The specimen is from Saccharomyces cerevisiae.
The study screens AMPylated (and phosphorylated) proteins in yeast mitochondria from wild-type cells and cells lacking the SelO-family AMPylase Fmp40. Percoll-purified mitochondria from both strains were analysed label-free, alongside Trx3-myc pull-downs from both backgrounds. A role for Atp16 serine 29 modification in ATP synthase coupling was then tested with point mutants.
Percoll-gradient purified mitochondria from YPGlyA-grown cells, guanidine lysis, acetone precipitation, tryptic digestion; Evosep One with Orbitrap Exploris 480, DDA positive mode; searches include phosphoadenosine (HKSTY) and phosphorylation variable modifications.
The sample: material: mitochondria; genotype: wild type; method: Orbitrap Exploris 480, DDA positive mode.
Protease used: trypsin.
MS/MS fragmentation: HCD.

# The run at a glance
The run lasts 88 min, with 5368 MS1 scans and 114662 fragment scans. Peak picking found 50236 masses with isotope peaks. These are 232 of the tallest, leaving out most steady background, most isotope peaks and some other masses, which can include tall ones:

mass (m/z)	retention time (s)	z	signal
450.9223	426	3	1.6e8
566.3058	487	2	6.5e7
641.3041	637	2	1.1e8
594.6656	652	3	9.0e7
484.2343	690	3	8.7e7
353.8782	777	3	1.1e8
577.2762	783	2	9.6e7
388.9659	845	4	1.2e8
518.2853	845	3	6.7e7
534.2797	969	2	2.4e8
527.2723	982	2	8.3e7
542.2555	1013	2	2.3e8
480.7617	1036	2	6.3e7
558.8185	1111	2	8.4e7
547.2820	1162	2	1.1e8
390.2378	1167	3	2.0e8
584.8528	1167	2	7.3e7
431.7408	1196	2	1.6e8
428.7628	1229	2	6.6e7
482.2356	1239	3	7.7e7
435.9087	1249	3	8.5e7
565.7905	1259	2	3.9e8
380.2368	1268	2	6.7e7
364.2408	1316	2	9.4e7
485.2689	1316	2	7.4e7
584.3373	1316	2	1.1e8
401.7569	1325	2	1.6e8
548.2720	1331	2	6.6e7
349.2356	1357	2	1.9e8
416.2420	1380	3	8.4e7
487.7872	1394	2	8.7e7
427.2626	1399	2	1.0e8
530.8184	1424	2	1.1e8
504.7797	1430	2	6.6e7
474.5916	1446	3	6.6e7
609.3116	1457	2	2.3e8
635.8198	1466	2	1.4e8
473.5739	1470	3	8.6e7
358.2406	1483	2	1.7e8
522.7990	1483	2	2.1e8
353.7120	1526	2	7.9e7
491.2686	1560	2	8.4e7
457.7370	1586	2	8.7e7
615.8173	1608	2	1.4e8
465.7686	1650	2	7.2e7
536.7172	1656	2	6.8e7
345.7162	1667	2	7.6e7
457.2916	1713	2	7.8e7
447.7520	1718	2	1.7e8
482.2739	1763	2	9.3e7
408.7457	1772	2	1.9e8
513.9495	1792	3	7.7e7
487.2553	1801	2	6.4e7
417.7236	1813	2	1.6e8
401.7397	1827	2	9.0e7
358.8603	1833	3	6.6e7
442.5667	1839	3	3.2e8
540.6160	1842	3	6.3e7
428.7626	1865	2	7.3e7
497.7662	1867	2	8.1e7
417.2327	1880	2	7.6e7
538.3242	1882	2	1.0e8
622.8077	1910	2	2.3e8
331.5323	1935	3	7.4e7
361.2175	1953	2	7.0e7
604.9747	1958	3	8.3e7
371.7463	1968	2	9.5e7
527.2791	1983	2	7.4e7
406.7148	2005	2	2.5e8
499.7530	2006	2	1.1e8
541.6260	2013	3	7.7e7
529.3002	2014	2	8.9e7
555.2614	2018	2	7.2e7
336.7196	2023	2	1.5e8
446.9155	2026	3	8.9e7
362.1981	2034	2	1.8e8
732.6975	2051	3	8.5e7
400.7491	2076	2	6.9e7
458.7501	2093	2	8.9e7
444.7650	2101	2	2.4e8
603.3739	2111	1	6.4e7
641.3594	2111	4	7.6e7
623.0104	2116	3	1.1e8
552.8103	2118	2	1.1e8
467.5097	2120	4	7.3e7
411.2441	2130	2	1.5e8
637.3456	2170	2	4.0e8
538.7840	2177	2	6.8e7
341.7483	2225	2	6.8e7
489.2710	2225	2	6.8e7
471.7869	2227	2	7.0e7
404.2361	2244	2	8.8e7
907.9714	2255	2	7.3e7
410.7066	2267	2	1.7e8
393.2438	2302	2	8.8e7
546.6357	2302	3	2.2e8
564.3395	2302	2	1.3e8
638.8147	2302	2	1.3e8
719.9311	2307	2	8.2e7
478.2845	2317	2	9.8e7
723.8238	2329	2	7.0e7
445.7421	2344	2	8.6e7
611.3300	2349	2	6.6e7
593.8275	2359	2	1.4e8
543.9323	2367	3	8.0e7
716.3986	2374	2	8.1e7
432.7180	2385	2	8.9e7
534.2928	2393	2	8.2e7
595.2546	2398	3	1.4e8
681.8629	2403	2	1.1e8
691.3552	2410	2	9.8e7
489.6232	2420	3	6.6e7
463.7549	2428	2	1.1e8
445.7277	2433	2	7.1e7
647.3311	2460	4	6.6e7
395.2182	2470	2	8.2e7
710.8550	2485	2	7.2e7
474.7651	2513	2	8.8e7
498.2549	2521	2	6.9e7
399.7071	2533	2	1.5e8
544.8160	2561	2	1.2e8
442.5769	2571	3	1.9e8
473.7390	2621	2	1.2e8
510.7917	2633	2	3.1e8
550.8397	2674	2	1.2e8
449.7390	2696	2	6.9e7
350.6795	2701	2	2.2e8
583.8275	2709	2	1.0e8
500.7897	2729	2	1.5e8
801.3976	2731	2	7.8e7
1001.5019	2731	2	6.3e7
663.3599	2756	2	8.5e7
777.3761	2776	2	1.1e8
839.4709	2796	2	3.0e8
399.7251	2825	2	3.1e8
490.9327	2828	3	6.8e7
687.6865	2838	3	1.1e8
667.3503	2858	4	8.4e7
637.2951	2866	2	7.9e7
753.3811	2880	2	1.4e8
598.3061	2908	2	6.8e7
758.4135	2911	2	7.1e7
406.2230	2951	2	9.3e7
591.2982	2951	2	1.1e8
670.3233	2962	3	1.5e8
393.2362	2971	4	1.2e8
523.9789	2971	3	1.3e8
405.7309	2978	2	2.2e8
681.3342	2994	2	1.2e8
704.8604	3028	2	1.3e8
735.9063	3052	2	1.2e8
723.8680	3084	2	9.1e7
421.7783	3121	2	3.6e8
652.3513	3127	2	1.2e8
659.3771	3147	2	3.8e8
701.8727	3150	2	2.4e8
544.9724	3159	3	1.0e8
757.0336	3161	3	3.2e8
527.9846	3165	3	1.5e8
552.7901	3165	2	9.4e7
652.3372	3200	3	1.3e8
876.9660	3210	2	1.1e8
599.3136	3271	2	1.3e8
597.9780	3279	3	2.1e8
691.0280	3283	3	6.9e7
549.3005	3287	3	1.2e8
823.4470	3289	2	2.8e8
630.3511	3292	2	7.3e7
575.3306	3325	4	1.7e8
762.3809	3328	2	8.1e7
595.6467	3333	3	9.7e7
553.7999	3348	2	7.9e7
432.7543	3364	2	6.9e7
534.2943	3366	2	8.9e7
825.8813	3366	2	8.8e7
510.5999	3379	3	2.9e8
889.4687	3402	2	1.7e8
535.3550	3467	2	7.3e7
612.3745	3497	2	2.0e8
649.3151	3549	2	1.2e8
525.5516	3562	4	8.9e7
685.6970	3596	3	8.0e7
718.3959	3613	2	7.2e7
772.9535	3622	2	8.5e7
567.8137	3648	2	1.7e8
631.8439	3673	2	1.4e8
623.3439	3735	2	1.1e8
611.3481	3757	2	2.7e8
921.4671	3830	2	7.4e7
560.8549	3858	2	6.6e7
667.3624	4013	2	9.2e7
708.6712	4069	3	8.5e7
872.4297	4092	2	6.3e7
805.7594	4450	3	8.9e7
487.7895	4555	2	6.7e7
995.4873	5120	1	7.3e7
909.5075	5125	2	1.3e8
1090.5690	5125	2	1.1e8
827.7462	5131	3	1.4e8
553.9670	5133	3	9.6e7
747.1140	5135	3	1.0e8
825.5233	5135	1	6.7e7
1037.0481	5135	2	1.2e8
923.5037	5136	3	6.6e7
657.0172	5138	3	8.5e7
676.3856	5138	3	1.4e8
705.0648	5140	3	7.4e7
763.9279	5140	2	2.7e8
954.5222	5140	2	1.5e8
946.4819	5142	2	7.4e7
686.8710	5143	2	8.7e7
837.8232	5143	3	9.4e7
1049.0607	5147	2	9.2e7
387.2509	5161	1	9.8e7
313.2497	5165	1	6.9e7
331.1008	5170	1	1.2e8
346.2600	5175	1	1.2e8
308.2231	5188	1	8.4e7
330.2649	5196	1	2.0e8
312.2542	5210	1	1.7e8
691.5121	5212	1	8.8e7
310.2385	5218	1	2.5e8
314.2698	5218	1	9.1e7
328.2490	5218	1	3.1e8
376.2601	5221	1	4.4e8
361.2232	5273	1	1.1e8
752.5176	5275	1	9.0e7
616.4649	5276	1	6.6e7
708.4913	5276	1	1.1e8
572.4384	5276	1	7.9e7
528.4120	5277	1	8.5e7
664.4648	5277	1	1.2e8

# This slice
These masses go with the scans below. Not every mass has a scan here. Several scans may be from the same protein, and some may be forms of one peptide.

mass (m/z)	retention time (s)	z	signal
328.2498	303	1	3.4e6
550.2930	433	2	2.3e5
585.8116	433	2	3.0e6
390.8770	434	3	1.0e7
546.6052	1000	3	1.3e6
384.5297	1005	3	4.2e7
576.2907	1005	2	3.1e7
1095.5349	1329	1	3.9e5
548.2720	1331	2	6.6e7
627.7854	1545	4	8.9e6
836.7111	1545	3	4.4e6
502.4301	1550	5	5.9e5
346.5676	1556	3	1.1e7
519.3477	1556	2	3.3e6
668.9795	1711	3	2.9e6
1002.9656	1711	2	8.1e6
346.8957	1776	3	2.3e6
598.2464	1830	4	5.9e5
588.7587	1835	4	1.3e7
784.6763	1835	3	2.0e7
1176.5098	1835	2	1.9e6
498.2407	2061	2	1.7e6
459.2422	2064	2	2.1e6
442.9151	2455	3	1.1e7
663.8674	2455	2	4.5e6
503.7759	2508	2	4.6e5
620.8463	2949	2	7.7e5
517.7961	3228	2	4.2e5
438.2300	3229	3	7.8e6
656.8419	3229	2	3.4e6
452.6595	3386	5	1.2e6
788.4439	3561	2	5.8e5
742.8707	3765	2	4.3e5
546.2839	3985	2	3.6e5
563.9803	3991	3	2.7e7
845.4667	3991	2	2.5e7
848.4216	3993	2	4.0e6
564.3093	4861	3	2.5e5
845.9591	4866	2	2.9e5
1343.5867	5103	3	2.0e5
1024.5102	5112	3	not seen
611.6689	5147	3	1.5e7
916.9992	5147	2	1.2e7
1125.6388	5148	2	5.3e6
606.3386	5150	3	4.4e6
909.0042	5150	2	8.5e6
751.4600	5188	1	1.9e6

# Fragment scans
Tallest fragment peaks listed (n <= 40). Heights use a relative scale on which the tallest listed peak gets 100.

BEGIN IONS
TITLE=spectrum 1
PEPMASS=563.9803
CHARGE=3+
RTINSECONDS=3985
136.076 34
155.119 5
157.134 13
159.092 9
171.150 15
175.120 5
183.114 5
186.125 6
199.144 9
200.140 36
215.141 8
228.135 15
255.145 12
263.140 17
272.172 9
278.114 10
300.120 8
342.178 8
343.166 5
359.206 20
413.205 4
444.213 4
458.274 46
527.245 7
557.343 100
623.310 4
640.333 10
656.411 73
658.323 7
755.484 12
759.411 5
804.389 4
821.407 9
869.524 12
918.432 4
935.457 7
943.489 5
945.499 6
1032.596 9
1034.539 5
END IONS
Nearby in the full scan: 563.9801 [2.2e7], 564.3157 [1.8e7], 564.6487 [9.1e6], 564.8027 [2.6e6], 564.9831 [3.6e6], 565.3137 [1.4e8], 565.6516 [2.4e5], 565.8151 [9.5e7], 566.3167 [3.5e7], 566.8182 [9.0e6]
Proposed peptide: NLDTTLYNVVVVSPR (firm)
Fragment annotation: 136.08 immonium Y, 171.15 internal-VV-CO, 175.12 y1, 199.14 internal-VV, 200.14 a2, 215.14 internal-TL, 228.14 b2, 255.15 y2-NH3, 272.17 y2, 278.11 internal-YN, 342.18 y3-NH3, 343.17 b3, 359.21 y3, 444.21 b4, 458.27 y4, 527.25 b5-H2O, 557.34 y5, 640.33 b6-H2O, 656.41 y6, 755.48 y7, 804.39 b7-NH3, 821.41 b7, 869.52 y8, 918.43 b8-NH3, 935.46 b8, 1032.60 y9

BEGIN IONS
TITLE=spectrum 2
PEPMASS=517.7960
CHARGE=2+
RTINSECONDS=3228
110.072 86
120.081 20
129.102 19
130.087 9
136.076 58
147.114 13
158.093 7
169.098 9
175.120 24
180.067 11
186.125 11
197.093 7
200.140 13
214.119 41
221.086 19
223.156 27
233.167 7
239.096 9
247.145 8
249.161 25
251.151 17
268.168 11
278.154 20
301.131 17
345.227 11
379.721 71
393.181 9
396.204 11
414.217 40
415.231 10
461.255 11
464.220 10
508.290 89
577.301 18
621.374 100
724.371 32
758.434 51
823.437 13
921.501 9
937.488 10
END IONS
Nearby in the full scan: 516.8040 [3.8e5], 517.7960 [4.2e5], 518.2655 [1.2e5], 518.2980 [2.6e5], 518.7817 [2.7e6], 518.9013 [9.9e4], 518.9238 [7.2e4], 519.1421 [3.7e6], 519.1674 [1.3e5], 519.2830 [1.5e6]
Proposed peptide: LYHIYGLR (firm)
Fragment annotation: 110.07 immonium H, 136.08 immonium Y, 158.09 y1-NH3, 175.12 y1, 223.16 internal-HI-CO, 249.16 a2, 251.15 internal-HI, 301.13 internal-YH, 345.23 y3, 379.72 y6 2+, 396.20 b3-H2O, 414.22 b3, 461.26 y7 2+, 508.29 y4, 621.37 y5, 758.43 y6, 921.50 y7

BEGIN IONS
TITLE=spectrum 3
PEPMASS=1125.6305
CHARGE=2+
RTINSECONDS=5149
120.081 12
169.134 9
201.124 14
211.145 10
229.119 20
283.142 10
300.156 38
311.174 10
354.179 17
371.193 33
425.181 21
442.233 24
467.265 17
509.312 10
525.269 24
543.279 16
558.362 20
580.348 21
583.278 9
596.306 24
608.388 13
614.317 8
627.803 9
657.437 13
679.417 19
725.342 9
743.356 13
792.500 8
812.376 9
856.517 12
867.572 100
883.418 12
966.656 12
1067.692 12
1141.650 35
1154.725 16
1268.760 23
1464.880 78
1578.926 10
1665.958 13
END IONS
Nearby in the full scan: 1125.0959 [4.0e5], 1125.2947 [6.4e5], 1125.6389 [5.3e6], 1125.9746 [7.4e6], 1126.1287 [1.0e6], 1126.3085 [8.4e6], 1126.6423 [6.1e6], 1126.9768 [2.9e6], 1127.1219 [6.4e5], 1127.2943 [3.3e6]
Proposed peptide: NYFLFTPLLPSTPVGTIELK (good)
Fragment annotation: 120.08 immonium F, 425.18 b3, 856.52 y8, 883.42 b7, 1141.65 y11, 1464.88 y14

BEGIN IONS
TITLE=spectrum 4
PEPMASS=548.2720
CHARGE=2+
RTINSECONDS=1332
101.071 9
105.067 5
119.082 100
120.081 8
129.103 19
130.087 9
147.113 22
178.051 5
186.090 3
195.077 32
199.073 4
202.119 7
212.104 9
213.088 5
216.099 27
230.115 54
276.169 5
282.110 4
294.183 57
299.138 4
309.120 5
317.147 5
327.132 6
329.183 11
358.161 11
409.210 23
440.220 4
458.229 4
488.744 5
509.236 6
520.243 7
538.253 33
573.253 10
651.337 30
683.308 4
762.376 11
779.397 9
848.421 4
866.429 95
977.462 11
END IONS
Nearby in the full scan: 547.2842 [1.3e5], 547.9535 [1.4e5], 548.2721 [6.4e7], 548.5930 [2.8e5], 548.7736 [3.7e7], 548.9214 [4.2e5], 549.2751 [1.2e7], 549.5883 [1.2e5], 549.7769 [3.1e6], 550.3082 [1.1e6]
Proposed peptide: TQSQIEDFK (firm)
Fragment annotation: 101.07 immonium Q, 120.08 immonium F, 129.10 y1-H2O, 130.09 y1-NH3, 147.11 y1, 202.12 a2, 212.10 b2-H2O, 213.09 b2-NH3, 216.10 internal-QS, 230.12 b2, 294.18 y2, 299.14 b3-H2O, 317.15 b3, 329.18 internal-SQI, 358.16 internal-IED, 409.21 y3, 458.23 internal-SQIE, 488.74 y8-H2O 2+, 520.24 y4-H2O, 538.25 y4, 651.34 y5, 762.38 y6-NH3, 779.40 y6, 848.42 y7-H2O, 866.43 y7, 977.46 y8-NH3

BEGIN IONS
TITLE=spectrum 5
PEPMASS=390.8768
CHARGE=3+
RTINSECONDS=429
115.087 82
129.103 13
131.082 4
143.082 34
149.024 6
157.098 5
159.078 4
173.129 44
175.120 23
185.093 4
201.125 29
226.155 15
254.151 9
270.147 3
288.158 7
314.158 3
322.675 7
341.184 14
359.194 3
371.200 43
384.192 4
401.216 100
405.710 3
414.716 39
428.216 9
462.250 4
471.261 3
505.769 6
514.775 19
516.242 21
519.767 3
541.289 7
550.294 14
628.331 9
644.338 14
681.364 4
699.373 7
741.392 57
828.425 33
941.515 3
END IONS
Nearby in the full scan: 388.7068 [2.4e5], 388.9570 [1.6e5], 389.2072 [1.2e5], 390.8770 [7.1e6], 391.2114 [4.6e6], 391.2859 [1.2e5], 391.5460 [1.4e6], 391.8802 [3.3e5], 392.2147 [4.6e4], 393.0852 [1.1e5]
Proposed peptide: AASLSPKDPER (firm)
Fragment annotation: 115.09 a2, 131.08 internal-AS-CO, 143.08 b2, 157.10 internal-SP-CO, 159.08 internal-AS, 173.13 internal-SL-CO, 175.12 y1, 185.09 internal-SP, 201.13 internal-SL, 226.16 internal-PK, 270.15 internal-SLS-H2O, 288.16 internal-SLS, 314.16 y5-NH3 2+, 322.68 y5 2+, 341.18 internal-PKD, 359.19 internal-ASLS, 371.20 y6 2+, 384.19 y3-NH3, 401.22 y3, 405.71 y7-H2O 2+, 414.72 y7 2+, 428.22 internal-SPKD, 462.25 y8-H2O 2+, 471.26 y8 2+, 505.77 y9-H2O 2+, 514.78 y9 2+, 516.24 y4, 541.29 y10-H2O 2+, 550.29 y10 2+, 644.34 y5, 741.39 y6, 828.43 y7, 941.52 y8

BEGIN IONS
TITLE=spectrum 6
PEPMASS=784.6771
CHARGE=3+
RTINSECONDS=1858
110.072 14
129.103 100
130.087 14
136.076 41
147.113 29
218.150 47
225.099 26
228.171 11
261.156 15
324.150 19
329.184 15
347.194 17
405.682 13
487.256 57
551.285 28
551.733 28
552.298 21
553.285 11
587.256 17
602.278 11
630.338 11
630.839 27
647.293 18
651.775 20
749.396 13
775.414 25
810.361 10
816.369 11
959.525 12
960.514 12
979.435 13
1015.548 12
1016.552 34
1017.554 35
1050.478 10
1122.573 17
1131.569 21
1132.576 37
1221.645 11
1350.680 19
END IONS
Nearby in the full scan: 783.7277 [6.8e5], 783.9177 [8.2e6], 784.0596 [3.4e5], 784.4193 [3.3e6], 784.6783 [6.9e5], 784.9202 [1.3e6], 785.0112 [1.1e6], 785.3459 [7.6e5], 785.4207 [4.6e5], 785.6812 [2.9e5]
Proposed peptide: SHGEVHYYEAEAYDVDPENK (firm)
Fragment annotation: 110.07 immonium H, 129.10 y1-H2O, 130.09 y1-NH3, 136.08 immonium Y, 147.11 y1, 225.10 b2, 261.16 y2, 324.15 b6 2+, 405.68 b7 2+, 487.26 y4, 551.73 b9 2+, 587.26 b10 2+, 602.28 y5, 647.29 b6, 651.78 b11 2+, 810.36 b7, 816.37 y7, 979.44 y8, 1050.48 y9

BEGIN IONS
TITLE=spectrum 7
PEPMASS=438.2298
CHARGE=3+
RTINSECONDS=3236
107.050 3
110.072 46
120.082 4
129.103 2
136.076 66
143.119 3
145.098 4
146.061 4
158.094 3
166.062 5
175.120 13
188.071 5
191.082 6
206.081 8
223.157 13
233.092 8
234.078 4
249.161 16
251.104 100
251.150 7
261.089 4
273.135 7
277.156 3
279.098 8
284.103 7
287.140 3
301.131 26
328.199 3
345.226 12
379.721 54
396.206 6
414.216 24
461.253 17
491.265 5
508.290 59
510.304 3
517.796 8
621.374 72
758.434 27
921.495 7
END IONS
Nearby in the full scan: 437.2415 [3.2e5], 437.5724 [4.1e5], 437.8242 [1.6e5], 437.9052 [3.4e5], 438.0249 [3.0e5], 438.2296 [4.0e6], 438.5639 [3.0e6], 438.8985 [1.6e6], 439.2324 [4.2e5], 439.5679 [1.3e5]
Against scan 2, this peptide measures about 278.09 Da heavier. The two peak together, so the shorter may have broken off the longer in the ion source. Recurring here: scan 2's y1, y3, y4, y5, y6, y6 2+, y7 and y7 2+.
Proposed peptide: DYLYHIYGLR (firm)
Fragment annotation: 110.07 immonium H, 136.08 immonium Y, 158.09 y1-NH3, 175.12 y1, 223.16 internal-HI-CO, 249.16 internal-YL-CO, 251.10 a2, 251.15 internal-HI, 261.09 b2-H2O, 273.14 internal-YH-CO, 277.16 internal-YL, 279.10 b2, 301.13 internal-YH, 328.20 y3-NH3, 345.23 y3, 379.72 y6 2+, 414.22 internal-LYH, 461.25 y7 2+, 491.27 y4-NH3, 508.29 y4, 517.80 y8 2+, 621.37 y5, 758.43 y6, 921.50 y7

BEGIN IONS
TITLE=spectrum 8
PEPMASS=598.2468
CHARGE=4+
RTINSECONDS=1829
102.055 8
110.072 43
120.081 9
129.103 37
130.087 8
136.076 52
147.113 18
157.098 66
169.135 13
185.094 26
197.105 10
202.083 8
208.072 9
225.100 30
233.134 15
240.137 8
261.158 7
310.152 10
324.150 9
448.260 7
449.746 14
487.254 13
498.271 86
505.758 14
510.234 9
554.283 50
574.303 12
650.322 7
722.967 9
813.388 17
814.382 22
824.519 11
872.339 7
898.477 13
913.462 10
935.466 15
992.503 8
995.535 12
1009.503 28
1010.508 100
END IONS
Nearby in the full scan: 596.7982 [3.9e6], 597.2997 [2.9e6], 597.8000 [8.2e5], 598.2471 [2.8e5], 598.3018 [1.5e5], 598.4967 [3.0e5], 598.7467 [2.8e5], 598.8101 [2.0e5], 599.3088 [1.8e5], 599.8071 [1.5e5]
Proposed peptide: SHGEVHYYEAEAYDVDPENK, carrying a calcium ion in place of two protons (+37.947 Da) at an undetermined site (tentative)
Fragment annotation: 102.06 immonium E, 110.07 immonium H, 129.10 y1-H2O, 130.09 y1-NH3, 136.08 immonium Y, 147.11 y1, 197.11 a2, 225.10 b2, 261.16 y2, 324.15 b6 2+, 487.25 y4, 510.23 b5, 872.34 y14 2+

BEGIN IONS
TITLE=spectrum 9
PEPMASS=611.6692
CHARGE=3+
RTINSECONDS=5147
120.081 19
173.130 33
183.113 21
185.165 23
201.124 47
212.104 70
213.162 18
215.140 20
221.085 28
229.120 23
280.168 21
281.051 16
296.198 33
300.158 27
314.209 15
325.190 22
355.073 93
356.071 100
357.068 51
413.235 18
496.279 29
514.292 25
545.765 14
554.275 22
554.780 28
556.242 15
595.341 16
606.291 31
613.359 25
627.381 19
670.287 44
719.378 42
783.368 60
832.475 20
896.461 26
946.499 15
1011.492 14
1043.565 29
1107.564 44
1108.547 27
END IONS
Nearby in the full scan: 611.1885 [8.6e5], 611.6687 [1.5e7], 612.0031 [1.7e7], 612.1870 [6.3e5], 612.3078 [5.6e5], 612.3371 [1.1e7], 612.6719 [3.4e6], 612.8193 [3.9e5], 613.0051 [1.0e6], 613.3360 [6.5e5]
Proposed peptide: VTLVEALPNILNM[+15.9949]FDK (firm)
Fragment annotation: 120.08 immonium F, 173.13 a2, 183.11 b2-H2O, 201.12 b2, 296.20 b3-H2O, 300.16 internal-VEA, 314.21 b3, 325.19 internal-LPN, 545.77 y9-NH3 2+, 554.28 y9 2+, 554.78 y9 2+ isotope, 556.24 y4, 595.34 b6-H2O, 606.29 y5-CH4SO, 613.36 b6, 670.29 y5, 719.38 y6-CH4SO, 783.37 y6, 896.46 y7, 946.50 y8-CH4SO, 1107.56 y9

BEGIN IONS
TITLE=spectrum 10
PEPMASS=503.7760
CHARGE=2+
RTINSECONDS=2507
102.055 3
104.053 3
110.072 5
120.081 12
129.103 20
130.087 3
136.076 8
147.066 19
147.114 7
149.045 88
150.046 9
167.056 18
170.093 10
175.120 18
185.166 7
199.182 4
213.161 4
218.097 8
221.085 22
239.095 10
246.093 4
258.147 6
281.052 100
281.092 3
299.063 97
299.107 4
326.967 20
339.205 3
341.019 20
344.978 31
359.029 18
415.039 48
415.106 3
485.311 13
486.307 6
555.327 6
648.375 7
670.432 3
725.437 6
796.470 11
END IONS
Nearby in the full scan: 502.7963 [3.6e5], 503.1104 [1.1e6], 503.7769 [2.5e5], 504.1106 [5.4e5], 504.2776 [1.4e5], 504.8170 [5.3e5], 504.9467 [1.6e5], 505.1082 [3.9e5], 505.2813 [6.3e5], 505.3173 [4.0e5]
Proposed peptide: NMLYPLQK (good)
Fragment annotation: 104.05 immonium M, 129.10 y1-H2O, 130.09 y1-NH3, 136.08 immonium Y, 147.11 y1, 218.10 a2, 246.09 b2, 258.15 y2-NH3, 485.31 y4, 648.38 y5

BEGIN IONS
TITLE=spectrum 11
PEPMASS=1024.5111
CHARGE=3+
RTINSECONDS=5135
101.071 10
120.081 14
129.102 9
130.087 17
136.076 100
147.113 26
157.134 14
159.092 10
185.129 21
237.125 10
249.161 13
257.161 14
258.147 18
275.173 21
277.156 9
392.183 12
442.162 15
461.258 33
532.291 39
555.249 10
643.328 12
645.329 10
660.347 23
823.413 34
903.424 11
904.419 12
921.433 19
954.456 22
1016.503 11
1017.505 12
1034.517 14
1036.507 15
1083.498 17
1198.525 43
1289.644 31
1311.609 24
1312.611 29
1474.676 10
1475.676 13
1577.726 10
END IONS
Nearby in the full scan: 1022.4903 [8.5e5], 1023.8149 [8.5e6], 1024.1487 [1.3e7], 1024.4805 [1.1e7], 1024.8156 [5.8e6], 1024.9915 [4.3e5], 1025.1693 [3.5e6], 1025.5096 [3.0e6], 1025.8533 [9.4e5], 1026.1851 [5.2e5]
Proposed peptide: YDYLVVGVGAQPNTFGTPGVYEYSSFLK (tentative)
Fragment annotation: 101.07 immonium Q, 120.08 immonium F, 129.10 y1-H2O, 130.09 y1-NH3, 136.08 immonium Y, 147.11 y1, 392.18 internal-DYL, 442.16 b3, 555.25 b4, 645.33 y11 2+, 1036.51 y8, 1289.64 y11

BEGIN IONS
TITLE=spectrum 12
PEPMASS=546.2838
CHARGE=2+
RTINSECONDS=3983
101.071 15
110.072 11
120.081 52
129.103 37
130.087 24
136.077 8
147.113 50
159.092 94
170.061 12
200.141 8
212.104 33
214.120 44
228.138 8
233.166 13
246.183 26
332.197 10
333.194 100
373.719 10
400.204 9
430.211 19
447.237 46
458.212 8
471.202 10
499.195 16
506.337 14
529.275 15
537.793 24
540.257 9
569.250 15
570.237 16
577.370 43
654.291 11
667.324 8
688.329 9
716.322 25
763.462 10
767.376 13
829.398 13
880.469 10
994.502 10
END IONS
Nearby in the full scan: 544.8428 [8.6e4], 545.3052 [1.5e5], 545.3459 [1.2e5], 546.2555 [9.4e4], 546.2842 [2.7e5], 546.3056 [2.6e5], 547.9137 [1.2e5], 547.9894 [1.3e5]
Proposed peptide: PNILNMFDK (firm)
Fragment annotation: 120.08 immonium F, 129.10 y1-H2O, 130.09 y1-NH3, 147.11 y1, 212.10 b2, 540.26 y4, 654.29 y5, 767.38 y6, 880.47 y7, 994.50 y8

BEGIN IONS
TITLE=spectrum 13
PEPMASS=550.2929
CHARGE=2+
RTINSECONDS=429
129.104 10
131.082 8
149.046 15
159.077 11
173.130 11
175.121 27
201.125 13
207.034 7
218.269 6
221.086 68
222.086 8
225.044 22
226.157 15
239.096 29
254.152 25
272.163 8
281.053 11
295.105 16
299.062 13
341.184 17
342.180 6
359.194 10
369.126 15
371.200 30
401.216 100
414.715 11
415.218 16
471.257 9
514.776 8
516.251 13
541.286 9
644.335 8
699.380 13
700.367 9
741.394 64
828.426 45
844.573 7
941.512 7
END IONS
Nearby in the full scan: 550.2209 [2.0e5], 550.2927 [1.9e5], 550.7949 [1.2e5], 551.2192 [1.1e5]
Relative to scan 5, this peptide measures about 71.04 Da lighter. The two peak together, so the shorter may have broken off the longer in the ion source. Shared peaks include scan 5's y5, y6, y6 2+, y7, y7 2+, y8, y8 2+ and y9 2+.
Proposed peptide: ASLSPKDPER (firm)
Fragment annotation: 131.08 a2, 159.08 b2, 173.13 internal-SL-CO, 175.12 y1, 201.13 internal-SL, 226.16 internal-PK, 254.15 b3-H2O, 272.16 b3, 341.18 b4-H2O, 359.19 b4, 371.20 y6 2+, 401.22 y3, 414.72 y7 2+, 471.26 y8 2+, 514.78 y9 2+, 516.25 y4, 541.29 parent-H2O 2+, 644.34 y5, 699.38 b7, 741.39 y6, 828.43 y7, 941.51 y8

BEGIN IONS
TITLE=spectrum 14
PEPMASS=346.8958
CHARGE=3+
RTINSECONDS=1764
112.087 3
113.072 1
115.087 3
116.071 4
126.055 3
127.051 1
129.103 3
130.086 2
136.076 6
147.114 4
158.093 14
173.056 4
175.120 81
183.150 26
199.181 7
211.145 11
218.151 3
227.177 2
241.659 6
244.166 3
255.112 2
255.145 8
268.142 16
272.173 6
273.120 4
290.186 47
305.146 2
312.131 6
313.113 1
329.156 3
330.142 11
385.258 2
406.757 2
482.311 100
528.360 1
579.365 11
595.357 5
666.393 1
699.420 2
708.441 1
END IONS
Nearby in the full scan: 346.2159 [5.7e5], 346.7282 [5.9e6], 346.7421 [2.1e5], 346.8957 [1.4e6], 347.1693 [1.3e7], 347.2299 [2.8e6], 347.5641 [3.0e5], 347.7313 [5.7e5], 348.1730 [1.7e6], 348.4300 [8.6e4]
Proposed peptide: IILLRPN[+0.9840]AK (tentative)
Fragment annotation: 112.09 immonium R-NH3, 129.10 y1-H2O, 130.09 y1-NH3, 147.11 y1, 199.18 a2, 218.15 y2, 227.18 b2, 406.76 y7 2+, 699.42 y6

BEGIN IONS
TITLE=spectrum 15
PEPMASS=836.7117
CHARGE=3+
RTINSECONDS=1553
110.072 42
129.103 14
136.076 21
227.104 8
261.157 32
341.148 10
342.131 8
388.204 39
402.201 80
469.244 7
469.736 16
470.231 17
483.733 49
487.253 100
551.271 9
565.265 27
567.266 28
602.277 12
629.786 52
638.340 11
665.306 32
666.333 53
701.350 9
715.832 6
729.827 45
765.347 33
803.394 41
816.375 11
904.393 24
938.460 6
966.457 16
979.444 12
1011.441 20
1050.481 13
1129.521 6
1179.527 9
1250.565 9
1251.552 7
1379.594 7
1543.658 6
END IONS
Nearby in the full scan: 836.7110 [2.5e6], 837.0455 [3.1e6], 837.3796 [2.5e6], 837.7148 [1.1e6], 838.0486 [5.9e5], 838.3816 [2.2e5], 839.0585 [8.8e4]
Compared with scan 6, this peptide measures about 156.10 Da heavier. Shared peaks include scan 6's y2, y4, y5, y7, y8 and y9. Moved by the same mass, divided by the ion's charge: that scan's b6 to 803.39 (b7 here), b6 2+ to 402.20 (b7 2+ here), b7 to 966.46 (b8 here), b7 2+ to 483.73 (b8 2+ here), b9 2+ to 629.79 (b10 2+ here).
Proposed peptide: RSHGEVHYYEAEAYDVDPENK (firm)
Fragment annotation: 110.07 immonium H, 129.10 y1-H2O, 136.08 immonium Y, 227.10 internal-PE, 261.16 y2, 341.15 internal-PEN, 342.13 internal-DPE, 402.20 b7 2+, 469.24 y4-H2O, 470.23 y4-NH3, 483.73 b8 2+, 487.25 y4, 565.27 b9 2+, 567.27 b5, 602.28 y5, 629.79 b10 2+, 638.34 a6, 665.31 b11 2+, 666.33 b6, 701.35 y6, 729.83 b12 2+, 765.35 b13 2+, 803.39 b7, 816.38 y7, 904.39 b15 2+, 938.46 a8, 966.46 b8, 979.44 y8, 1011.44 b17 2+, 1050.48 y9, 1129.52 b9, 1179.53 y10, 1250.57 y11, 1379.59 y12

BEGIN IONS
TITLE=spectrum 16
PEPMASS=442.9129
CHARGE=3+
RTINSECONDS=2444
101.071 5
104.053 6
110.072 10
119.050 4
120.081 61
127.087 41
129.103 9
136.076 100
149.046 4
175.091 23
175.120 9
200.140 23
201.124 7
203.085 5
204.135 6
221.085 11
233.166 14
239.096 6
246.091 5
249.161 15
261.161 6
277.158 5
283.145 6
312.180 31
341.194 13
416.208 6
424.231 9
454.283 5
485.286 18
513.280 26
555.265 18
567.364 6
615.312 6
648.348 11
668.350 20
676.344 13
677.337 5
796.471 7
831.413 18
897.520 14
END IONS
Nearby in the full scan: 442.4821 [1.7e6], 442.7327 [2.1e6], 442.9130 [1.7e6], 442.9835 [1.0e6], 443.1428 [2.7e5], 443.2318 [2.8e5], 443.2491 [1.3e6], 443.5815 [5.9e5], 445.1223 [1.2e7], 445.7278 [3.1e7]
Proposed peptide: AMNITTQLLHGK (firm)
Fragment annotation: 101.07 immonium Q, 104.05 immonium M, 110.07 immonium H, 129.10 y1-H2O, 175.09 a2, 203.09 b2, 204.14 y2, 341.19 y3, 454.28 y4, 567.36 y5, 796.47 y7, 897.52 y8

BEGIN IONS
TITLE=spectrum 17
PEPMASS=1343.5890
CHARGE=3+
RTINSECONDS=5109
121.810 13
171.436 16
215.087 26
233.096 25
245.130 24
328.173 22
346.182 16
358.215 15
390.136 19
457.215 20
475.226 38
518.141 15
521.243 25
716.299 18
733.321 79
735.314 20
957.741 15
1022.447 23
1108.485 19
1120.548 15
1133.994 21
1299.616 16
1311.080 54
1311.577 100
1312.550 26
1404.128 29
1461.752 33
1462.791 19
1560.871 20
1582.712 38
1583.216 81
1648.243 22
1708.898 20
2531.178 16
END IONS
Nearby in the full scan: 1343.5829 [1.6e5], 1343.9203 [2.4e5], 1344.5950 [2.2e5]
Proposed peptide: MTIEMEEPFIWPEEPRPDENSFWDSTTPDNMEK picked at isotope +1 (fair); or MTIEMEEPFIWPEEPRPDEN[+0.9840]SFWDSTTPDNMEK (speculative)
Deamidation and a 13C precursor both add about 1 Da.
Fragment annotation for the leading candidate: 215.09 b2-H2O, 233.10 b2, 245.13 internal-PF, 328.17 b3-H2O, 346.18 b3, 358.22 internal-PFI, 390.14 internal-EME, 457.22 b4-H2O, 475.23 b4, 521.24 y4, 716.30 y6-NH3, 733.32 y6, 735.31 b6, 1022.45 y9, 1108.49 b9, 1311.08 y22 2+, 1311.58 y22 2+ isotope, 1404.13 y23 2+, 1582.71 y26 2+, 1583.22 y26 2+ isotope, 1648.24 b27 2+

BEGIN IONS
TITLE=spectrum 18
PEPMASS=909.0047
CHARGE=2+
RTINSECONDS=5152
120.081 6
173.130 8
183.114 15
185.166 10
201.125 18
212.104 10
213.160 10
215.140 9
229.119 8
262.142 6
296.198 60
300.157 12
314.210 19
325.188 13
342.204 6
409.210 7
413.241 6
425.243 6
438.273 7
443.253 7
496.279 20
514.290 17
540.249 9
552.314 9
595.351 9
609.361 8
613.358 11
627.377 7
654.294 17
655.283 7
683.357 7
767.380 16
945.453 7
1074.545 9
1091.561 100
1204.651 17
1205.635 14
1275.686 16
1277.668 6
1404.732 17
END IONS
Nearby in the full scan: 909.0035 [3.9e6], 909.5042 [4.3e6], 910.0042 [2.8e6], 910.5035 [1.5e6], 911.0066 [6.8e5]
Relative to scan 9, this peptide measures about 15.99 Da lighter. The peaks in common include that scan's b2, b3 and b6. Moved by the same mass: scan 9's y4 to 540.25, y5 to 654.29, y6 to 767.38, y9 to 1091.56.
Proposed peptide: VTLVEALPNILNMFDK (firm)
Fragment annotation: 120.08 immonium F, 173.13 a2, 183.11 b2-H2O, 185.17 internal-LV-CO, 201.13 b2, 212.10 internal-PN, 213.16 internal-LV, 215.14 internal-TL, 229.12 internal-VE, 262.14 y2, 296.20 b3-H2O, 300.16 internal-VEA, 314.21 b3, 325.19 internal-LPN, 342.20 internal-LVE, 409.21 y3, 413.24 internal-LVEA, 438.27 internal-LPNI, 443.25 internal-TLVE, 540.25 y4, 552.31 internal-PNILN, 595.35 b6-H2O, 613.36 b6, 654.29 y5, 683.36 internal-PNILNM, 767.38 y6, 1074.55 y9-NH3, 1091.56 y9, 1204.65 y10, 1275.69 y11, 1404.73 y12

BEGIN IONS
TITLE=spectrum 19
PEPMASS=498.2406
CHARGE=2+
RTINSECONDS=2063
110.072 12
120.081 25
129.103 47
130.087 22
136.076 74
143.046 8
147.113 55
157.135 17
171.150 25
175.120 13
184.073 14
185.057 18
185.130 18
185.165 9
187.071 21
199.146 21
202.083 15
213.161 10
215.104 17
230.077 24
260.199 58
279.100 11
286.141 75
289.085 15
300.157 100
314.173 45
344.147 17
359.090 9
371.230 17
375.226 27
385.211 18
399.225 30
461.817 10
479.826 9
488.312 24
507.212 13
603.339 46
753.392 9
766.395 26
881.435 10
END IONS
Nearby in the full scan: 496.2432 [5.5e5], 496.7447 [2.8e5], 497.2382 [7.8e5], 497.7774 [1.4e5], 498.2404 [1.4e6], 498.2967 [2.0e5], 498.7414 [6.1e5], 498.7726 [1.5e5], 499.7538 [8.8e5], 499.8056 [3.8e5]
Proposed peptide: NDYDLDLK (firm)
Fragment annotation: 129.10 y1-H2O, 130.09 y1-NH3, 136.08 immonium Y, 147.11 y1, 202.08 a2, 230.08 b2, 260.20 y2, 344.15 internal-DLD, 375.23 y3, 488.31 y4, 507.21 internal-DYDL, 603.34 y5, 766.40 y6, 881.44 y7

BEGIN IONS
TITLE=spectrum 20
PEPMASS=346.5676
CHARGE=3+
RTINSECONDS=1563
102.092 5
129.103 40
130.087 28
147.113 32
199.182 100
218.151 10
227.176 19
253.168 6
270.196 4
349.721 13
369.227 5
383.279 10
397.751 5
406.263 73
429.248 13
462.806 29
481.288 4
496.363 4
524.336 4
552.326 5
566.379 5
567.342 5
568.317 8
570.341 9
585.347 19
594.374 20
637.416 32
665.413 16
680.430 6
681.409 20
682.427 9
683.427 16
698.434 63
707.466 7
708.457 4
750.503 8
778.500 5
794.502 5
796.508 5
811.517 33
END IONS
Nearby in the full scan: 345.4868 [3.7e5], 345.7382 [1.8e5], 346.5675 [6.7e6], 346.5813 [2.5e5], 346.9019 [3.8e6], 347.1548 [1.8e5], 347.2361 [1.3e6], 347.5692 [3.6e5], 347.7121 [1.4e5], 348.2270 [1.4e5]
Proposed peptide: IILLRPNAK (firm)
Fragment annotation: 129.10 y1-H2O, 130.09 y1-NH3, 147.11 y1, 199.18 a2, 218.15 y2, 227.18 b2, 270.20 internal-LR, 349.72 y6 2+, 383.28 internal-LLR, 397.75 y7-NH3 2+, 406.26 y7 2+, 429.25 y4, 462.81 y8 2+, 481.29 internal-LRPN, 496.36 internal-ILLR, 568.32 y5-NH3, 585.35 y5, 681.41 y6-NH3, 698.43 y6, 811.52 y7

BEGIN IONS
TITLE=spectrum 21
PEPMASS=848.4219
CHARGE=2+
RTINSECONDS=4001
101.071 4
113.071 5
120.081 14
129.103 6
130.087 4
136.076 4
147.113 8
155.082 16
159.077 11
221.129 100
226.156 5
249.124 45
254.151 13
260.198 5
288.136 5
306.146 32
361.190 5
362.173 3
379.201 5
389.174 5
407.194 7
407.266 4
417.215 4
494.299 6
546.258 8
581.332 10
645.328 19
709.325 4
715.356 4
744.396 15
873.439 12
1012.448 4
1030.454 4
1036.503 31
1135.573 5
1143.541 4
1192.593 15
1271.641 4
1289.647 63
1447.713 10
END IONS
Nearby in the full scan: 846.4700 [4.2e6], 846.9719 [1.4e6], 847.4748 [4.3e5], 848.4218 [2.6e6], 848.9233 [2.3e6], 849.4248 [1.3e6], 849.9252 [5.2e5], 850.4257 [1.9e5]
Proposed peptide: TFGTPGVYEYSSFLK (firm)
Fragment annotation: 120.08 immonium F, 129.10 y1-H2O, 130.09 y1-NH3, 136.08 immonium Y, 147.11 y1, 155.08 internal-PG, 159.08 internal-GT, 221.13 a2, 249.12 b2, 254.15 internal-PGV, 260.20 y2, 288.14 b3-H2O, 306.15 b3, 379.20 a4, 407.19 b4, 407.27 y3, 417.22 internal-PGVY, 494.30 y4, 546.26 internal-PGVYE, 581.33 y5, 645.33 y11 2+, 709.33 internal-PGVYEY, 715.36 y13-H2O 2+, 744.40 y6, 873.44 y7, 1036.50 y8, 1135.57 y9, 1192.59 y10, 1271.64 y11-H2O, 1289.65 y11, 1447.71 y13

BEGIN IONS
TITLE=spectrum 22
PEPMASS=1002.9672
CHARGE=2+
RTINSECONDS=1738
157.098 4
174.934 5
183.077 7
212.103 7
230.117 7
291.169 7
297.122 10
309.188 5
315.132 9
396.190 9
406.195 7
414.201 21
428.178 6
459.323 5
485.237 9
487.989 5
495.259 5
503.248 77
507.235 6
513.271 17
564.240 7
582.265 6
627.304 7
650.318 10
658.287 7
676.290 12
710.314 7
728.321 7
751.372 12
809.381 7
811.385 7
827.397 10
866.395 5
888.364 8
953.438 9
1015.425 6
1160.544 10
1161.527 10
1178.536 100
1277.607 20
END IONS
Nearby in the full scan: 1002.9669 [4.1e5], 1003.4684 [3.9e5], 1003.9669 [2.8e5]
Proposed peptide: EANPSTQVPQSDTFPN[+0.9840]GSK (firm)
Fragment annotation: 183.08 b2-H2O, 212.10 internal-NP, 230.12 internal-TQ, 291.17 y3, 297.12 b3-H2O, 315.13 b3, 406.20 y4, 414.20 internal-PSTQ, 428.18 internal-PQSD, 485.24 y5-H2O, 503.25 y5, 513.27 internal-PSTQV, 650.32 y6, 710.31 b7-H2O, 728.32 b7, 751.37 y7, 809.38 b8-H2O, 827.40 b8, 866.40 y8, 953.44 y9, 1161.53 y11-NH3, 1178.54 y11, 1277.61 y12

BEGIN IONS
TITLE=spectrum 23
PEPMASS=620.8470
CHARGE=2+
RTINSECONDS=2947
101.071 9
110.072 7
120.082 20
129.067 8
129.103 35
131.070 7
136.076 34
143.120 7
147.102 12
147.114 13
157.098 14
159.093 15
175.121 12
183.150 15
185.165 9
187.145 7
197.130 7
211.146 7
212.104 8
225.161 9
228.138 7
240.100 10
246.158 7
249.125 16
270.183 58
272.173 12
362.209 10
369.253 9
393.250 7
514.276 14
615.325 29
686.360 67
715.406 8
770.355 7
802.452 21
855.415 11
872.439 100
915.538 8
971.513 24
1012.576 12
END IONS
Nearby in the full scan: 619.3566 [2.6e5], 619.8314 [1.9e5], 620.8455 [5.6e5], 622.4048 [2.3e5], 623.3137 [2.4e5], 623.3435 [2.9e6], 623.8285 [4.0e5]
Proposed peptide: GVLVWATGNAPR (firm)
Fragment annotation: 129.10 a2, 157.10 b2, 159.09 immonium W, 175.12 y1, 270.18 b3, 272.17 y2, 369.25 b4, 514.28 y5, 615.33 y6, 686.36 y7, 855.42 y8-NH3, 872.44 y8, 971.51 y9

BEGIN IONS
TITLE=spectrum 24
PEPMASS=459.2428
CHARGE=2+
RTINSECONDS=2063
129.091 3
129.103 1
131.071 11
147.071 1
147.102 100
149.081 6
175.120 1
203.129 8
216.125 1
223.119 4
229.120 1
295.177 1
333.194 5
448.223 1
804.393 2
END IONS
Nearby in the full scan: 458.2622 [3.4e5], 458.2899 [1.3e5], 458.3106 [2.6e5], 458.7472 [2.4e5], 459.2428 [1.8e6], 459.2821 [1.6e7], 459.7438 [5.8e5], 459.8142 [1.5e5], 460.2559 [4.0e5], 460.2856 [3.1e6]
Proposed peptide: IDQLN[+0.9840]WK (good)
Fragment annotation: 129.10 y1-H2O, 229.12 b2, 333.19 y2, 448.22 y3, 804.39 y6

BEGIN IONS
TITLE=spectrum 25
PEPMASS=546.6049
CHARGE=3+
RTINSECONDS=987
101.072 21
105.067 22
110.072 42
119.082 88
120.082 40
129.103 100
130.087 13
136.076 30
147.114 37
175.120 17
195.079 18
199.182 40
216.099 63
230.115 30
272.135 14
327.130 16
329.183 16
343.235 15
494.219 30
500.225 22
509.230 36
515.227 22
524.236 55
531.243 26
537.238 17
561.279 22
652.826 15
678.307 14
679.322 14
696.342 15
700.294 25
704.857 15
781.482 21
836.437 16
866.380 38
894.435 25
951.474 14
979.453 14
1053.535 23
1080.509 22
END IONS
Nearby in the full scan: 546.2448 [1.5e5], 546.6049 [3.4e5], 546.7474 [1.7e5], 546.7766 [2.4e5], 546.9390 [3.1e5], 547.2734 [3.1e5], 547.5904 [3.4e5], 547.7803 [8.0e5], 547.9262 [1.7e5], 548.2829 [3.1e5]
Relative to scan 4, the neutral mass is about 542.26 Da heavier. Recurring here: scan 4's b2 and y1. Moved by the same mass: that scan's y2 to 836.44 (y6 here), y3 to 951.47 (y7 here), y4 to 1080.51 (y8 here).
Proposed peptide: TQSQIEDFKYNHK (firm)
Fragment annotation: 101.07 immonium Q, 110.07 immonium H, 120.08 immonium F, 129.10 y1-H2O, 130.09 y1-NH3, 136.08 immonium Y, 147.11 y1, 230.12 b2, 329.18 internal-SQI, 561.28 y4, 652.83 y10-NH3 2+, 696.34 y11-NH3 2+, 704.86 y11 2+, 836.44 y6, 951.47 y7, 1080.51 y8

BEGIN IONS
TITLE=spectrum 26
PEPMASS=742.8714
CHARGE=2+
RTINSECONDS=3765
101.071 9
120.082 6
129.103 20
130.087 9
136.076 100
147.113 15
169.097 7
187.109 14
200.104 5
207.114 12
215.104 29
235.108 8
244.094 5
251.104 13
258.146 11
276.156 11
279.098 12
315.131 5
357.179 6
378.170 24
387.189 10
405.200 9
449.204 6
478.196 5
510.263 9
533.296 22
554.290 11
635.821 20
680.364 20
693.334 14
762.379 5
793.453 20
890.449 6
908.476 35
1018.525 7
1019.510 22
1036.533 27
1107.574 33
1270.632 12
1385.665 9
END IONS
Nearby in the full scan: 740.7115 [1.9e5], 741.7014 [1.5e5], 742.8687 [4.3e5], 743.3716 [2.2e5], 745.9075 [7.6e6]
Proposed peptide: VDYAQDLFKEEK (firm)
Fragment annotation: 101.07 immonium Q, 120.08 immonium F, 129.10 y1-H2O, 130.09 y1-NH3, 136.08 immonium Y, 147.11 y1, 187.11 a2, 200.10 internal-AQ, 207.11 internal-YA-CO, 215.10 b2, 235.11 internal-YA, 244.09 internal-QD, 251.10 internal-DY-CO, 258.15 y2-H2O, 276.16 y2, 279.10 internal-DY, 315.13 internal-AQD, 357.18 internal-QDL, 378.17 b3, 387.19 y3-H2O, 405.20 y3, 449.20 b4, 478.20 internal-DYAQ, 533.30 y4, 554.29 y9 2+, 635.82 y10 2+, 680.36 y5, 693.33 y11 2+, 793.45 y6, 908.48 y7, 1018.53 y8-H2O, 1019.51 y8-NH3, 1036.53 y8, 1107.57 y9, 1270.63 y10, 1385.67 y11

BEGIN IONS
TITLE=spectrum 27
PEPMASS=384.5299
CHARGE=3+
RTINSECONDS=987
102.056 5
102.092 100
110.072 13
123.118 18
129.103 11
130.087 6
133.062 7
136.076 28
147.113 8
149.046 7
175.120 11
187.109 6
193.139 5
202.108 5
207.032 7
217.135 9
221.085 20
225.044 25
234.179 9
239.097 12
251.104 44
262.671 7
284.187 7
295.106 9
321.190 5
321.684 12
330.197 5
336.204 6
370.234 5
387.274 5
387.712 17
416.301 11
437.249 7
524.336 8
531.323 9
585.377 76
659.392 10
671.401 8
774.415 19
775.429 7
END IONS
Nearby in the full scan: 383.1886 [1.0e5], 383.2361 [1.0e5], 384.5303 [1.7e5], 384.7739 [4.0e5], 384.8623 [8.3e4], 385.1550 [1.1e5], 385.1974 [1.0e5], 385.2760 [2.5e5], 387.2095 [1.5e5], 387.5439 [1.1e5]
Proposed peptide: DYVDQDLRK (firm)
Fragment annotation: 129.10 y1-H2O, 130.09 y1-NH3, 136.08 immonium Y, 147.11 y1, 251.10 a2, 321.19 y5-H2O 2+, 321.68 y5-NH3 2+, 330.20 y5 2+, 387.71 y6 2+, 416.30 y3, 437.25 y7 2+, 531.32 y4, 659.39 y5, 774.42 y6

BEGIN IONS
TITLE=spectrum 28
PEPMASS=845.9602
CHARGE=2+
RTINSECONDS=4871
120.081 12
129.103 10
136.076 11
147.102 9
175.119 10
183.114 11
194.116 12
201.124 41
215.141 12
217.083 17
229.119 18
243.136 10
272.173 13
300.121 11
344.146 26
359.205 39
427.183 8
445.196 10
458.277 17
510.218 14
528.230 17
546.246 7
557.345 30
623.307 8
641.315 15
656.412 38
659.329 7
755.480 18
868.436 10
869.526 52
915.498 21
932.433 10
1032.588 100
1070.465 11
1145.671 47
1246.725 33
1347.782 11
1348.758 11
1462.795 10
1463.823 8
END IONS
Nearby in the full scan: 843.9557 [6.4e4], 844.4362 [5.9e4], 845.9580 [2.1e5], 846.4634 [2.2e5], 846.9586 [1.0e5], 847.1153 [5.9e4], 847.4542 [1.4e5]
Relative to scan 1, the neutral mass is about 0.99 Da heavier. Shared peaks include scan 1's y2, y3, y4, y5, y6, y7, y8 and y9. Moved by the same mass: that scan's b2 to 229.12, b3 to 344.15, b4 to 445.20.
Proposed peptide: N[+0.9840]LDTTLYNVVVVSPR (firm)
Fragment annotation: 136.08 immonium Y, 175.12 y1, 201.12 a2, 215.14 internal-TL, 217.08 internal-DT, 229.12 b2, 272.17 y2, 344.15 b3, 359.21 y3, 427.18 b4-H2O, 445.20 b4, 458.28 y4, 528.23 b5-H2O, 546.25 b5, 557.35 y5, 641.32 b6-H2O, 656.41 y6, 659.33 b6, 755.48 y7, 869.53 y8, 1032.59 y9, 1145.67 y10, 1246.73 y11, 1347.78 y12, 1462.80 y13

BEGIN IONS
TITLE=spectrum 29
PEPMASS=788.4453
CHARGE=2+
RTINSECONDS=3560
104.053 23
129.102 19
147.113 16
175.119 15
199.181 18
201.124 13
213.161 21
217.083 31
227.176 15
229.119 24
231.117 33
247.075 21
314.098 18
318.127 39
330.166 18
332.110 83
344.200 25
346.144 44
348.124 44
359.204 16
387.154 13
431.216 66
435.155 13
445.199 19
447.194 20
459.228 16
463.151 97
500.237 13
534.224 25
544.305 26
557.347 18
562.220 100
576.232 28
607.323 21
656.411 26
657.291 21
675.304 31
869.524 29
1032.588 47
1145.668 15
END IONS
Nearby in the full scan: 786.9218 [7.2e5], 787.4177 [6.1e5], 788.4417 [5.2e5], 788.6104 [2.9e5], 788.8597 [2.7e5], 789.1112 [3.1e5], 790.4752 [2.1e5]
Compared with scan 1, the neutral mass is about 114.04 Da lighter. The peaks in common include scan 1's y1, y3, y5, y6, y8 and y9. Shifted by that mass: scan 1's b3 to 229.12 (b2 here), b4 to 330.17 (b3 here).
Proposed peptide: LDTTLYNVVVVSPR (firm)
Fragment annotation: 175.12 y1, 201.12 a2, 229.12 b2, 330.17 b3, 359.20 y3, 431.22 b4, 544.31 b5, 557.35 y5, 656.41 y6, 869.52 y8, 1032.59 y9, 1145.67 y10

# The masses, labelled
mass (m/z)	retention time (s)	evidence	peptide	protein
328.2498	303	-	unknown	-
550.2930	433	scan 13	ASLSPKDPER	NDE1
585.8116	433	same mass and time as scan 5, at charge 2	AASLSPKDPER	NDE1
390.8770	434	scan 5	AASLSPKDPER	NDE1
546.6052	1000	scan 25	TQSQIEDFKYNHK	NDE1
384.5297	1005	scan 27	DYVDQDLRK	NDE1
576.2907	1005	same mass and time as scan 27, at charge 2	DYVDQDLRK	NDE1
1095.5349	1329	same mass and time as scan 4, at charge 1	TQSQIEDFK	NDE1
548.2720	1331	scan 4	TQSQIEDFK	NDE1
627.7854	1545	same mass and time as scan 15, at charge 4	RSHGEVHYYEAEAYDVDPENK	NDE1
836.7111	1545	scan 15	RSHGEVHYYEAEAYDVDPENK	NDE1
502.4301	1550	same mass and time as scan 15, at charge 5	RSHGEVHYYEAEAYDVDPENK	NDE1
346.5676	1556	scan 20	IILLRPNAK	MRP20
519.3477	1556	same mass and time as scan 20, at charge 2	IILLRPNAK	MRP20
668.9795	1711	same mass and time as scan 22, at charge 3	EANPSTQVPQSDTFPN[+0.9840]GSK	NDE1
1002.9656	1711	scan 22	EANPSTQVPQSDTFPN[+0.9840]GSK	NDE1
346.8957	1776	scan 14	IILLRPN[+0.9840]AK (uncertain)	MRP20, if the peptide is right
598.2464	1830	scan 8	SHGEVHYYEAEAYDVDPENK with a calcium ion in place of two protons (+37.947 Da); the site is not settled (only a guess)	NDE1, if the peptide is right
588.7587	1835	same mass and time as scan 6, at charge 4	SHGEVHYYEAEAYDVDPENK	NDE1
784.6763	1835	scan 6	SHGEVHYYEAEAYDVDPENK	NDE1
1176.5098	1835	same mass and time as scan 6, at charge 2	SHGEVHYYEAEAYDVDPENK	NDE1
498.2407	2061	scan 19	NDYDLDLK	NDE1
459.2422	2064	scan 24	IDQLN[+0.9840]WK	NDE1
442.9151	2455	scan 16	AMNITTQLLHGK	MRP20
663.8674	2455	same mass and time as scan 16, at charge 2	AMNITTQLLHGK	MRP20
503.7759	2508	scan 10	NMLYPLQK	MRP20
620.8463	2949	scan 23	GVLVWATGNAPR	NDE1
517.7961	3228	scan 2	LYHIYGLR	MRP20
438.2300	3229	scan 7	DYLYHIYGLR	MRP20
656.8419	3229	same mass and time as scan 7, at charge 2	DYLYHIYGLR	MRP20
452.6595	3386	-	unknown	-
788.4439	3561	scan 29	LDTTLYNVVVVSPR	NDE1
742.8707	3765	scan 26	VDYAQDLFKEEK	NDE1
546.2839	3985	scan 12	PNILNMFDK	NDE1 (or a close relative)
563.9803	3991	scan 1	NLDTTLYNVVVVSPR	NDE1
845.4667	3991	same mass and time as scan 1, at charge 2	NLDTTLYNVVVVSPR	NDE1
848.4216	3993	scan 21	TFGTPGVYEYSSFLK	NDE1
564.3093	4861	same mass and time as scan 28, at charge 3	N[+0.9840]LDTTLYNVVVVSPR	NDE1
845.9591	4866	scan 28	N[+0.9840]LDTTLYNVVVVSPR	NDE1
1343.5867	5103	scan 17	MTIEMEEPFIWPEEPRPDENSFWDSTTPDNMEK picked at isotope +1 (uncertain)	MRP20
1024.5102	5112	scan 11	YDYLVVGVGAQPNTFGTPGVYEYSSFLK (uncertain)	NDE1, if the peptide is right
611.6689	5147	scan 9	VTLVEALPNILNM[+15.9949]FDK	NDE1
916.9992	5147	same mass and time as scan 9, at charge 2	VTLVEALPNILNM[+15.9949]FDK	NDE1
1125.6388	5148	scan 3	NYFLFTPLLPSTPVGTIELK	NDE1
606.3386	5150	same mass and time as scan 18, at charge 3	VTLVEALPNILNMFDK	NDE1
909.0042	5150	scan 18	VTLVEALPNILNMFDK	NDE1
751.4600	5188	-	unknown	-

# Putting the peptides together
- Scans 1, 3, 4, 5, 6, 9, 12, 13, 15, 18, 19, 21, 22, 23, 24, 25, 26, 27, 28 and 29: 18 peptides of External NADH-ubiquinone oxidoreductase 1, mitochondrial (NDE1, P40215). These scans cover residues 93-111, 130-164, 176-196, 207-214, 228-242, 261-271, 295-303, 314-329, 332-343, 375-386, 456-462 and 482-494 of its 560 residues. 1 of the peptides could also come from a close relative. Scans 8 and 11 may belong here too.
- Scans 2, 7, 10, 16, 17 and 20: 6 peptides of Large ribosomal subunit protein uL23m (MRP20, P32387). These scans cover residues 10-17, 91-99, 120-141 and 160-192 of its 263 residues. Scan 14 may belong here too.